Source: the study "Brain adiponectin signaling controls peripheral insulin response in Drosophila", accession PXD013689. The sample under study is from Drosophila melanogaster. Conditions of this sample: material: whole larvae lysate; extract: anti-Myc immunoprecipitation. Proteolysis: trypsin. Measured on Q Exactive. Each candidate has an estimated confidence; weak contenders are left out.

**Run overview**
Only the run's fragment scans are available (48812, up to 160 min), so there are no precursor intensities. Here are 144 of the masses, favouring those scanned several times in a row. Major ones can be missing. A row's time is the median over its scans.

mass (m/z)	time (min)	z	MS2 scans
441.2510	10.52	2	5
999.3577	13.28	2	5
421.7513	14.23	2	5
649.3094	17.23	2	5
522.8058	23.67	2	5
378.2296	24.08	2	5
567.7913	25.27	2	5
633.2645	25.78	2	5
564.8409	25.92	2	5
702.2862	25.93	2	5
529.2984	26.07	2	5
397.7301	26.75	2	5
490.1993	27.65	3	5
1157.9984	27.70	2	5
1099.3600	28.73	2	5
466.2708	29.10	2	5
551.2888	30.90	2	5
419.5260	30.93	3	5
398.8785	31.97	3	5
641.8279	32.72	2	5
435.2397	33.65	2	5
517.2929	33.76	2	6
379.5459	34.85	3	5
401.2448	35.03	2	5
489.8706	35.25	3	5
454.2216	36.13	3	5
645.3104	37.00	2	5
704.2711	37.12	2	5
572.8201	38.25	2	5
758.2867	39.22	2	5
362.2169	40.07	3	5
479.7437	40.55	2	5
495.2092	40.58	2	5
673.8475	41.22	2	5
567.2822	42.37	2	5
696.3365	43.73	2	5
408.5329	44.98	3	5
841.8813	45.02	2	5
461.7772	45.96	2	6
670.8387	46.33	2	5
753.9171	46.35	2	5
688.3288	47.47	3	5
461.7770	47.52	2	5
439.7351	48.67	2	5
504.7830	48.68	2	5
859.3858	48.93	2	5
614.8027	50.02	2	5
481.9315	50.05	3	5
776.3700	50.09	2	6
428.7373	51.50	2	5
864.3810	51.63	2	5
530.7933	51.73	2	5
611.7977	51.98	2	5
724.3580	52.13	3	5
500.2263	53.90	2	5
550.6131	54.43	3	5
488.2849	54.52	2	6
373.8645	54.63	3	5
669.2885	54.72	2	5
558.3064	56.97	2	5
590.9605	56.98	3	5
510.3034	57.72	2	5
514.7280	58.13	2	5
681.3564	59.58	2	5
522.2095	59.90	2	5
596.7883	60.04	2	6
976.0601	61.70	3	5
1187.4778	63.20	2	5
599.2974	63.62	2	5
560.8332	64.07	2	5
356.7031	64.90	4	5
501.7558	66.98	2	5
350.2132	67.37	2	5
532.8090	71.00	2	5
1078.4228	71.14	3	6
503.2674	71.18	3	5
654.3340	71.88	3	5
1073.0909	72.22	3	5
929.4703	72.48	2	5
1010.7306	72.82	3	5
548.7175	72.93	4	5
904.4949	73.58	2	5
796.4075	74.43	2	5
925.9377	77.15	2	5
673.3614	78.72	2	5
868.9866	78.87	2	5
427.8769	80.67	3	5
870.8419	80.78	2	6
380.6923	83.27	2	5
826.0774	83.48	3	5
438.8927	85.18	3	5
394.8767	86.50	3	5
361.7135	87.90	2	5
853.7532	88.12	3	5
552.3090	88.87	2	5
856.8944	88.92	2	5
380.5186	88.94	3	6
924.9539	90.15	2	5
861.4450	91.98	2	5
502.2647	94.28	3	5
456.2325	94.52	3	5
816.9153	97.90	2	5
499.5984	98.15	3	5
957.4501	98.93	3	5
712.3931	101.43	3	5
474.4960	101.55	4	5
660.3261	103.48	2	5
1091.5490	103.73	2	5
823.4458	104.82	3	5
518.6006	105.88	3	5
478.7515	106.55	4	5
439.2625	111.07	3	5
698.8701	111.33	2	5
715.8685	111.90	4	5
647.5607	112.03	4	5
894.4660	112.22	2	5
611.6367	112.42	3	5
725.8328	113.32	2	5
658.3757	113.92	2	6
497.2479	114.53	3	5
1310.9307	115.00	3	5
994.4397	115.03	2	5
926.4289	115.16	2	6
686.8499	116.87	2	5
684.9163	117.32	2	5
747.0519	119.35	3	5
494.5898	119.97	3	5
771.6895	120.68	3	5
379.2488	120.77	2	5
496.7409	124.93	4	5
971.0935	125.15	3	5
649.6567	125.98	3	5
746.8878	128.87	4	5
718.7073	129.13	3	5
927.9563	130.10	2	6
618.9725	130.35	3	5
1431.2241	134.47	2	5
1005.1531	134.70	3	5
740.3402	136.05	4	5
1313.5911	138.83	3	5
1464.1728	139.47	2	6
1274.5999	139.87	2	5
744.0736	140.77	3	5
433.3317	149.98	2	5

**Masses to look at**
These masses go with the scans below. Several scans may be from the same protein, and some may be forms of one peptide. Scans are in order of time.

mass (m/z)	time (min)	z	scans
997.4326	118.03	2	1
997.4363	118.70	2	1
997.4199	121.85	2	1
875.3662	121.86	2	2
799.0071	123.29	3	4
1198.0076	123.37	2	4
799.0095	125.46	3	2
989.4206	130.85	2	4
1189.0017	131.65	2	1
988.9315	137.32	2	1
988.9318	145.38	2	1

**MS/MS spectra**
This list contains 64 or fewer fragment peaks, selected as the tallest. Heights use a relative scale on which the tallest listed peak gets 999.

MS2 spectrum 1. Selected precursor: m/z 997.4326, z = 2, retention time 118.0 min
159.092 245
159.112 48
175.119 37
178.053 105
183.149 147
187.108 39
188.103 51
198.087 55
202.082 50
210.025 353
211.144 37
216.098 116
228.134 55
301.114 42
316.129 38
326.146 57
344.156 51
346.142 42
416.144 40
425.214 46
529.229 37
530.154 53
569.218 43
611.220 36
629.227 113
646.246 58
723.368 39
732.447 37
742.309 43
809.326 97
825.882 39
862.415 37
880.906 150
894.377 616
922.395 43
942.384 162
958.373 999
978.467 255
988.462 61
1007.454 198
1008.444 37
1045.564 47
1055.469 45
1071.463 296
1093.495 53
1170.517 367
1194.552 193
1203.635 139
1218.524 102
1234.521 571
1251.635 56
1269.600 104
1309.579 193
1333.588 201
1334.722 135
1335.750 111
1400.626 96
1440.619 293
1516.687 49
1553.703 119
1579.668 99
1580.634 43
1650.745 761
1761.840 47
Sequences that fit:
1. INGEDMVYLPSYEM[Oxidation]C[Carbamidomethyl]R selected as M+1	probable, 95%
Labelled peaks: 958.373 is y7+, 894.377 is y7-CH4SO+, 1234.521 is y9+, 1170.517 is y9-CH4SO+, 1071.463 is y8+, 1333.588 is y10+, 1007.454 is y8-CH4SO+, 1269.600 is y10-CH4SO+, 1579.668 is y12+, 1400.626 is y11-CH4SO+, 228.134 is b2+, 922.395 is b8+, 742.309 is b7-NH3+, 346.142 is int. DMV, 301.114 is int. NGE, 416.144 is int. NGED, 175.119 is y1+, 529.229 is b5+

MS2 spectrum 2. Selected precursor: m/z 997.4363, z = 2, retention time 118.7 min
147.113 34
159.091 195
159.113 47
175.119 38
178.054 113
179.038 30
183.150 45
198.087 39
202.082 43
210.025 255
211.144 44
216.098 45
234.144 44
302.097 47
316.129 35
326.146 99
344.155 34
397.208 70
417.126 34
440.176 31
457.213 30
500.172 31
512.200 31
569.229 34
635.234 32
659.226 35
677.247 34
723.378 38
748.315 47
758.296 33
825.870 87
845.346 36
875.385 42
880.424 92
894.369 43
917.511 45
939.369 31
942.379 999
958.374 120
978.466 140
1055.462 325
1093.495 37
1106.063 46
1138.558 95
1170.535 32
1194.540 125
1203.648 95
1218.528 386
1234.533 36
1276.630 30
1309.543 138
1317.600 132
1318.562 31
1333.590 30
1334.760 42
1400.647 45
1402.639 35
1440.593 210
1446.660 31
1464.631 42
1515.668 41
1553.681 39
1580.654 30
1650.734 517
Sequences that fit:
1. IN[Deamidated]GEDM[Oxidation]VYLPSYEMC[Carbamidomethyl]R	probable, 85%
Labelled peaks: 942.379 is y7+, 1218.528 is y9+, 1055.462 is y8+, 1317.600 is y10+, 302.097 is int. N[Deamidated]GE, 1464.631 is y11+, 1515.668 is y12-CH4SO+, 175.119 is y1+, 677.247 is b6+, 417.126 is int. N[Deamidated]GED, 758.296 is y5+, 512.200 is b5-H2O+, 939.369 is b8+

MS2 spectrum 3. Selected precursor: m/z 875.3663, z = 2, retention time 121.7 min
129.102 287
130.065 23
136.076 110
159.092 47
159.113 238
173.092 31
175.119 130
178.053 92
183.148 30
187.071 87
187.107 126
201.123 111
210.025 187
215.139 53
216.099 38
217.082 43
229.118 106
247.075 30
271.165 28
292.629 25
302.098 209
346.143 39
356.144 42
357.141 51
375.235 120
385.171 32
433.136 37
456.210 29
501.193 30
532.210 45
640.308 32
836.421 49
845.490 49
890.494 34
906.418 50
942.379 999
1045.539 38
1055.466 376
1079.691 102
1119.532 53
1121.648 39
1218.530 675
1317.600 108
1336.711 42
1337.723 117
Against scan 2, this peptide measures about 244.14 Da lighter. Recurring here: scan 2's y1+, y7+, y8+, y9+ and y10+.
Sequences that fit:
1. GEDMVYLPSYEMC[Carbamidomethyl]R	confident, 99%
Labelled peaks: 942.379 is y7+, 1218.530 is y9+, 1055.466 is y8+, 302.098 is b3+, 175.119 is y1+, 136.076 is immonium Y, 1317.600 is y10+, 187.071 is b2+, 532.210 is b5+, 346.143 is int. DMV, 433.136 is b4+, 247.075 is int. DM

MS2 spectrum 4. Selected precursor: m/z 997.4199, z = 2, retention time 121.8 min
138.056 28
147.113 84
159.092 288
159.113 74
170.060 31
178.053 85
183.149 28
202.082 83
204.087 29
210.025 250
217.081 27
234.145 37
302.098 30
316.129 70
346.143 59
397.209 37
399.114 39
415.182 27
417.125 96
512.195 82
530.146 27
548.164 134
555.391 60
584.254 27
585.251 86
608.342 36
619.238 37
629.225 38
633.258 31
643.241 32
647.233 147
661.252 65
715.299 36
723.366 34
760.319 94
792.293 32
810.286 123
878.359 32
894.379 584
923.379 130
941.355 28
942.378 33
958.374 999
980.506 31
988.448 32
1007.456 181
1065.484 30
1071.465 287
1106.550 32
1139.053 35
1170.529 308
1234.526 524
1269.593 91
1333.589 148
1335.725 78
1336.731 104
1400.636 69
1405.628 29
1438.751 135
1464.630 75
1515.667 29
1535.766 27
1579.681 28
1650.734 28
Sequences that fit:
1. IN[Deamidated]GEDMVYLPSYEM[Oxidation]C[Carbamidomethyl]R	likely, 75%
2. IN[Deamidated]GEDMVYLP[Oxidation]SYEMC[Carbamidomethyl]R	unlikely, 10%
Too few site-determining ions to place the modification firmly.
Labelled peaks, taking the likeliest candidate: 958.374 is y7+, 894.379 is y7-CH4SO+, 1234.526 is y9+, 1170.529 is y9-CH4SO+, 1071.465 is y8+, 1007.456 is y8-CH4SO+, 1333.589 is y10+, 923.379 is b8+, 417.125 is int. N[Deamidated]GED, 760.319 is b7+, 1269.593 is y10-CH4SO+, 512.195 is b5-H2O+, 1464.630 is y11+, 1400.636 is y11-CH4SO+, 661.252 is b6+, 346.143 is int. DMV, 643.241 is b6-H2O+, 633.258 is a6+, 302.098 is int. N[Deamidated]GE, 1515.667 is y12-CH4SO+, 941.355 is y7-NH3+, 1579.681 is y12+, 415.182 is b4+

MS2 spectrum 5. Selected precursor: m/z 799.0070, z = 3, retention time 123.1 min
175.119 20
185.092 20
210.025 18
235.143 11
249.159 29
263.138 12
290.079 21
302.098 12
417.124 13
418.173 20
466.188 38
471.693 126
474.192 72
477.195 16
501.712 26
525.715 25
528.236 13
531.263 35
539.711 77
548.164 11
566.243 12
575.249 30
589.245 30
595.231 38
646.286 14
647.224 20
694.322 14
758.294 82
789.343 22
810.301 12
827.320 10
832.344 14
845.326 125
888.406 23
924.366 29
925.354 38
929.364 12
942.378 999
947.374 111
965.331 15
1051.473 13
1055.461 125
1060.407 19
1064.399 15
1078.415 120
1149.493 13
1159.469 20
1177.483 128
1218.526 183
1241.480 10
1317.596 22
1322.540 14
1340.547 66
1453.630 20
Compared with scan 2, the neutral mass is about 401.14 Da heavier. Recurring here: scan 2's y1+, y5+, y7+, y8+, y9+ and y10+.
Sequences that fit:
1. C[Carbamidomethyl]EKIN[Deamidated]GEDMVYLPSYEMC[Carbamidomethyl]R	confident, 98%
Labelled peaks: 942.378 is y7+, 1218.526 is y9+, 1177.483 is b10+, 471.693 is y7++, 845.326 is y6+, 1055.461 is y8+, 1078.415 is b9+, 947.374 is b8+, 758.294 is y5+, 539.711 is b9++, 474.192 is b8++, 1340.547 is b11+, 925.354 is y7-NH3+, 466.188 is y3+, 595.231 is y4+, 531.263 is b4+, 589.245 is b10++, 924.366 is y7-H2O+, 1317.596 is y10+, 290.079 is b2+, 175.119 is y1+, 1453.630 is b12+, 418.173 is b3+, 185.092 is int. PS, 1159.469 is b10-H2O+, 1060.407 is b9-H2O+, 477.195 is int. PSYE, 646.286 is b5+, 832.344 is b7+, 1322.540 is b11-H2O+, 528.236 is y8++, 1149.493 is a10+, 417.124 is int. N[Deamidated]GED, 302.098 is int. N[Deamidated]GE, 929.364 is b8-H2O+, 263.138 is int. VY, 235.143 is int. VY-CO, 827.320 is y6-H2O+

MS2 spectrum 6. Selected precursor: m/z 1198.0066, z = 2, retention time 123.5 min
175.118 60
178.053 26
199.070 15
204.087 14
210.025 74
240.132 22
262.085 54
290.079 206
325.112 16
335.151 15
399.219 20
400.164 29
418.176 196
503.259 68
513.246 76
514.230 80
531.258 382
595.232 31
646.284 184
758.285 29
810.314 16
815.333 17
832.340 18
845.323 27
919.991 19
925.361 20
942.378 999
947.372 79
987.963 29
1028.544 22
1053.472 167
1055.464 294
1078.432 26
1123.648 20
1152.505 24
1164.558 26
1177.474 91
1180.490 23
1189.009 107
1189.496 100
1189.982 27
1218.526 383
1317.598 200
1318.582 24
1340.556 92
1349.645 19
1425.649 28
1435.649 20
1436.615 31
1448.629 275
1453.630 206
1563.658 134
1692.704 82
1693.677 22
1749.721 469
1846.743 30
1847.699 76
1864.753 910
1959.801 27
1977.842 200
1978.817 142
Same neutral mass as scan 5, in a different charge state and at about the same time. The peaks in common include that scan's y1+, y4+, y5+, y6+, y7+, y8+, y9+ and y10+.
Sequences that fit:
1. C[Carbamidomethyl]EKIN[Deamidated]GEDMVYLPSYEMC[Carbamidomethyl]R	confident, 99%
Labelled peaks: 942.378 is y7+, 1864.753 is y15+, 1749.721 is y14+, 1218.526 is y9+, 531.258 is b4+, 1055.464 is y8+, 1448.629 is y11+, 1453.630 is b12+, 290.079 is b2+, 1977.842 is y16+, 1317.598 is y10+, 418.176 is b3+, 646.284 is b5+, 1053.472 is y17++, 1563.658 is y12+, 1189.009 is precursor-H2O++, 1189.496 is precursor-NH3++, 1340.556 is b11+, 1177.474 is b10+, 1692.704 is y13+, 514.230 is b4-NH3+, 947.372 is b8+, 1847.699 is y15-NH3+, 513.246 is b4-H2O+, 175.118 is y1+, 262.085 is a2+, 595.232 is y4+, 1436.615 is b12-NH3+, 1846.743 is y15-H2O+, 400.164 is b3-H2O+, 758.285 is y5+, 845.323 is y6+, 1959.801 is y16-H2O+, 1078.432 is b9+, 925.361 is y7-NH3+, 832.340 is b7+, 815.333 is b7-NH3+, 335.151 is y2+

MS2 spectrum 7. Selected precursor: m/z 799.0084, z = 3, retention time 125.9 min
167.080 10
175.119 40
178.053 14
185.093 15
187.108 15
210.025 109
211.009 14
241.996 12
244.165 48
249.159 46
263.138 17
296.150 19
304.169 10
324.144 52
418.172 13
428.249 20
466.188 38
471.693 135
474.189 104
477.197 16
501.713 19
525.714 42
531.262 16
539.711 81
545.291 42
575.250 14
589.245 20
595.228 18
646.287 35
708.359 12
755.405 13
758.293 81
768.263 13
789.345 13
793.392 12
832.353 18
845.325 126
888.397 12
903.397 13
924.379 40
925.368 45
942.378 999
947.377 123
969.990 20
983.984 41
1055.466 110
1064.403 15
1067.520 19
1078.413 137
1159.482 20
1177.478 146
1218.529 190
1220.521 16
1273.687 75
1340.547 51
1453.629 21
Same precursor as scan 5, but 3 min later. The peaks in common include scan 5's y3+, y4+, y5+, y6+, y7+, y7++, y8+ and y9+.
Sequences that fit:
1. C[Carbamidomethyl]EKIN[Deamidated]GEDMVYLPSYEMC[Carbamidomethyl]R	confident, 98%
Labelled peaks: 942.378 is y7+, 1218.529 is y9+, 1177.478 is b10+, 1078.413 is b9+, 471.693 is y7++, 845.325 is y6+, 947.377 is b8+, 1055.466 is y8+, 474.189 is b8++, 539.711 is b9++, 758.293 is y5+, 1340.547 is b11+, 924.379 is y7-H2O+, 175.119 is y1+, 466.188 is y3+, 646.287 is b5+, 1453.629 is b12+, 589.245 is b10++, 1159.482 is b10-H2O+, 595.228 is y4+, 832.353 is b7+, 263.138 is int. VY, 477.197 is int. PSYE, 531.262 is b4+, 185.093 is int. PS, 768.263 is int. PSYEMC[Carbamidomethyl], 418.172 is b3+, 167.080 is int. PS-H2O

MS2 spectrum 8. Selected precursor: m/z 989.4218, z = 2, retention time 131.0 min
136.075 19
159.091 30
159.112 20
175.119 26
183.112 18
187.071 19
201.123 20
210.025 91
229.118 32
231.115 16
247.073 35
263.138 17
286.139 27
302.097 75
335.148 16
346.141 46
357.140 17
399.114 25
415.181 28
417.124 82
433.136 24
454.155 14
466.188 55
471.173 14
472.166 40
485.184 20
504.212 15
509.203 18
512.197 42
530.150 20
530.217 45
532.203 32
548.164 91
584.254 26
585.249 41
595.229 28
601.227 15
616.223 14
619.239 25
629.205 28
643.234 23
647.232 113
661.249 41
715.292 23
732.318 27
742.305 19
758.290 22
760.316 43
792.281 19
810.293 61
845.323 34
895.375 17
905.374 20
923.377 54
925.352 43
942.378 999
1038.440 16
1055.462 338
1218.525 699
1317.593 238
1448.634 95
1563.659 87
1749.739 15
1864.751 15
Compared with scan 2, the neutral mass is about 16.03 Da lighter. Recurring here: that scan's y1+, y5+, y7+, y8+, y9+ and y10+. Shifted by that mass: that scan's y11+ to 1448.634.
Sequences that fit:
1. IN[Deamidated]GEDMVYLPSYEMC[Carbamidomethyl]R	confident, 99%
Labelled peaks: 942.378 is y7+, 1218.525 is y9+, 1055.462 is y8+, 1317.593 is y10+, 1448.634 is y11+, 1563.659 is y12+, 417.124 is int. N[Deamidated]GED, 302.097 is int. N[Deamidated]GE, 466.188 is y3+, 923.377 is b8+, 346.141 is int. DMV, 760.316 is b7+, 925.352 is y7-NH3+, 512.197 is b5-H2O+, 661.249 is b6+, 247.073 is int. DM, 845.323 is y6+, 229.118 is b2+, 415.181 is b4+, 595.229 is y4+, 732.318 is a7+, 286.139 is b3+, 175.119 is y1+, 433.136 is int. GEDM, 643.234 is b6-H2O+, 758.290 is y5+, 905.374 is b8-H2O+, 201.123 is a2+, 136.075 is immonium Y, 187.071 is int. GE, 742.305 is b7-H2O+, 509.203 is int. DMVY, 263.138 is int. VY, 335.148 is y2+, 1038.440 is y8-NH3+, 231.115 is int. MV, 1864.751 is y15+

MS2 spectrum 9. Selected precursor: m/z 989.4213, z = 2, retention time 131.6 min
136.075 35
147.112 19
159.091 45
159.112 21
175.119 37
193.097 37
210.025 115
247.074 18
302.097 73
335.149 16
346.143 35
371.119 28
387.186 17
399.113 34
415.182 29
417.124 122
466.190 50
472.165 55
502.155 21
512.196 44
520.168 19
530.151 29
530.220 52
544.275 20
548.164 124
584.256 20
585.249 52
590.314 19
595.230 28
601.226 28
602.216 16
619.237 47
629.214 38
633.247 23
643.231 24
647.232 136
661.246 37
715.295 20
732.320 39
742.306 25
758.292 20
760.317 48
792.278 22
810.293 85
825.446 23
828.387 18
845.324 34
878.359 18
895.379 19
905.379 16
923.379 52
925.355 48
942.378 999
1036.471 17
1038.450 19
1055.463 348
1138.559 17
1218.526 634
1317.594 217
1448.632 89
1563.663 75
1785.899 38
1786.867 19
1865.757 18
Same precursor as scan 8. The peaks in common include scan 8's y5+, y6+, y7+, y8+, y9+, y10+, y11+ and y12+.
Sequences that fit:
1. IN[Deamidated]GEDMVYLPSYEMC[Carbamidomethyl]R	probable, 95%
Labelled peaks: 942.378 is y7+, 1218.526 is y9+, 1055.463 is y8+, 1317.594 is y10+, 417.124 is int. N[Deamidated]GED, 1448.632 is y11+, 1563.663 is y12+, 302.097 is int. N[Deamidated]GE, 923.379 is b8+, 466.190 is y3+, 925.355 is y7-NH3+, 760.317 is b7+, 512.196 is b5-H2O+, 732.320 is a7+, 175.119 is y1+, 661.246 is b6+, 136.075 is immonium Y, 346.143 is int. DMV, 845.324 is y6+, 415.182 is b4+, 595.230 is y4+, 742.306 is b7-H2O+, 758.292 is y5+, 895.379 is a8+, 247.074 is int. DM, 1036.471 is b9+, 387.186 is a4+, 335.149 is y2+

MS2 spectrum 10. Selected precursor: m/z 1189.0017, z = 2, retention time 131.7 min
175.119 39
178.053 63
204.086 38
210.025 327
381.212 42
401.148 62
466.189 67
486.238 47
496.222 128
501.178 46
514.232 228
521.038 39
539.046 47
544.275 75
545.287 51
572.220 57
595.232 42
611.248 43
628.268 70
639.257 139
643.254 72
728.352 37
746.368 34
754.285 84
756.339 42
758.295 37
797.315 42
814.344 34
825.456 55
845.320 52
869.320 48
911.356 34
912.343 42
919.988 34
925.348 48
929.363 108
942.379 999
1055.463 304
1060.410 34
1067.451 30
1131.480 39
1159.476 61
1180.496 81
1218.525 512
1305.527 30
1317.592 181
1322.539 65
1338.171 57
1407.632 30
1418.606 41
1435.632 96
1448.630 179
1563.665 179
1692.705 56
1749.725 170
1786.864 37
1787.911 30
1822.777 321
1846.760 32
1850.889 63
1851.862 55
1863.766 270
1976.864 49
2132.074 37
Against scan 6, the neutral mass is about 18.01 Da lighter. Shared peaks include that scan's y7+, y8+, y9+, y10+, y11+, y12+, y13+ and y14+. Moved by the same mass: that scan's b5+ to 628.268, b7+ to 814.344, b8+ to 929.363, b9+ to 1060.410, b10+ to 1159.476.
Sequences that fit:
1. C[Pyro-carbamidomethyl]EKINGEDMVYLPSYEMC[Carbamidomethyl]R	likely, 70%
Labelled peaks: 942.379 is y7+, 1218.525 is y9+, 1055.463 is y8+, 1863.766 is y15+, 514.232 is b4+, 1317.592 is y10+, 1448.630 is y11+, 1563.665 is y12+, 1749.725 is y14+, 496.222 is b4-H2O+, 929.363 is b8+, 1435.632 is b12+, 1180.496 is precursor-NH3++, 628.268 is b5+, 466.189 is y3+, 1322.539 is b11+, 401.148 is b3+, 1159.476 is b10+, 1692.705 is y13+, 845.320 is y6+, 1976.864 is y16+, 925.348 is y7-NH3+, 486.238 is a4+, 611.248 is b5-NH3+, 912.343 is b8-NH3+, 797.315 is b7-NH3+, 595.232 is y4+, 1418.606 is b12-NH3+, 175.119 is y1+, 1131.480 is a10+, 758.295 is y5+, 1060.410 is b9+, 814.344 is b7+, 911.356 is b8-H2O+, 1846.760 is y15-NH3+, 1407.632 is a12+

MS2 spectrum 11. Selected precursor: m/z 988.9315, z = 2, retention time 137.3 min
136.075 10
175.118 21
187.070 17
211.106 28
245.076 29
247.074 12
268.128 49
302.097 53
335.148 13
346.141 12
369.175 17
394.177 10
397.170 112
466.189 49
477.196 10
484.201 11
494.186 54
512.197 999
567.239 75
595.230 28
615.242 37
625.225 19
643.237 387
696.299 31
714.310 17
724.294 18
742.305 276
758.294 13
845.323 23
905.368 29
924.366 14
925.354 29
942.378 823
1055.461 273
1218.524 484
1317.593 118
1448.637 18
Against scan 9, this peptide measures about 0.98 Da lighter. Recurring here: that scan's y4+, y5+, y6+, y7+, y8+, y9+, y10+ and y11+.
Sequences that fit:
1. INGEDMVYLPSYEMC[Carbamidomethyl]R	confident, 98%
Labelled peaks: 512.197 is b5-NH3+, 942.378 is y7+, 1218.524 is y9+, 643.237 is b6-NH3+, 742.305 is b7-NH3+, 1055.461 is y8+, 1317.593 is y10+, 397.170 is b4-NH3+, 302.097 is int. GED, 466.189 is y3+, 268.128 is b3-NH3+, 905.368 is b8-NH3+, 925.354 is y7-NH3+, 245.076 is int. ED, 595.230 is y4+, 211.106 is b2-NH3+, 845.323 is y6+, 175.118 is y1+, 1448.637 is y11+, 187.070 is int. GE, 924.366 is y7-H2O+, 758.294 is y5+, 335.148 is y2+, 346.141 is int. DMV, 247.074 is int. DM, 477.196 is int. PSYE, 136.075 is immonium Y, 394.177 is int. MVY

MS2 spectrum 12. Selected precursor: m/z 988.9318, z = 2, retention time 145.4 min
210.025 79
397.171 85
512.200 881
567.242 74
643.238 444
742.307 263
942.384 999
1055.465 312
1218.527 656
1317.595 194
The same precursor as scan 11, but 8 min later. Shared peaks include that scan's y7+, y8+, y9+ and y10+.
Sequences that fit:
1. INGEDMVYLPSYEMC[Carbamidomethyl]R	probable, 90%
Labelled peaks: 942.384 is y7+, 512.200 is b5-NH3+, 1218.527 is y9+, 643.238 is b6-NH3+, 1055.465 is y8+, 742.307 is b7-NH3+, 1317.595 is y10+, 397.171 is b4-NH3+

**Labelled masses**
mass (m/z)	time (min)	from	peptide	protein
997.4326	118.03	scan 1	INGEDMVYLPSYEM[Oxidation]C[Carbamidomethyl]R selected as M+1	smo
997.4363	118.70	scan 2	IN[Deamidated]GEDM[Oxidation]VYLPSYEMC[Carbamidomethyl]R	smo
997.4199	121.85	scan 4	IN[Deamidated]GEDMVYLPSYEM[Oxidation]C[Carbamidomethyl]R (site uncertain)	smo
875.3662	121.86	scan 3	GEDMVYLPSYEMC[Carbamidomethyl]R	smo
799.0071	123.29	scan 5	C[Carbamidomethyl]EKIN[Deamidated]GEDMVYLPSYEMC[Carbamidomethyl]R	smo
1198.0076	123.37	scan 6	C[Carbamidomethyl]EKIN[Deamidated]GEDMVYLPSYEMC[Carbamidomethyl]R	smo
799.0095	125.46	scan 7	C[Carbamidomethyl]EKIN[Deamidated]GEDMVYLPSYEMC[Carbamidomethyl]R	smo
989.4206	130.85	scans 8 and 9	IN[Deamidated]GEDMVYLPSYEMC[Carbamidomethyl]R	smo
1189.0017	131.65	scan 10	C[Pyro-carbamidomethyl]EKINGEDMVYLPSYEMC[Carbamidomethyl]R (uncertain)	smo, if the peptide is right
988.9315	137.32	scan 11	INGEDMVYLPSYEMC[Carbamidomethyl]R	smo
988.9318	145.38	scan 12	INGEDMVYLPSYEMC[Carbamidomethyl]R	smo

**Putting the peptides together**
- Scans 1, 2, 3, 4, 5, 6, 7, 8, 9, 11 and 12: 3 peptides of Protein smoothened (smo, P91682). These scans cover residues 155-173 of its 1036 residues. Scan 10 may belong here too.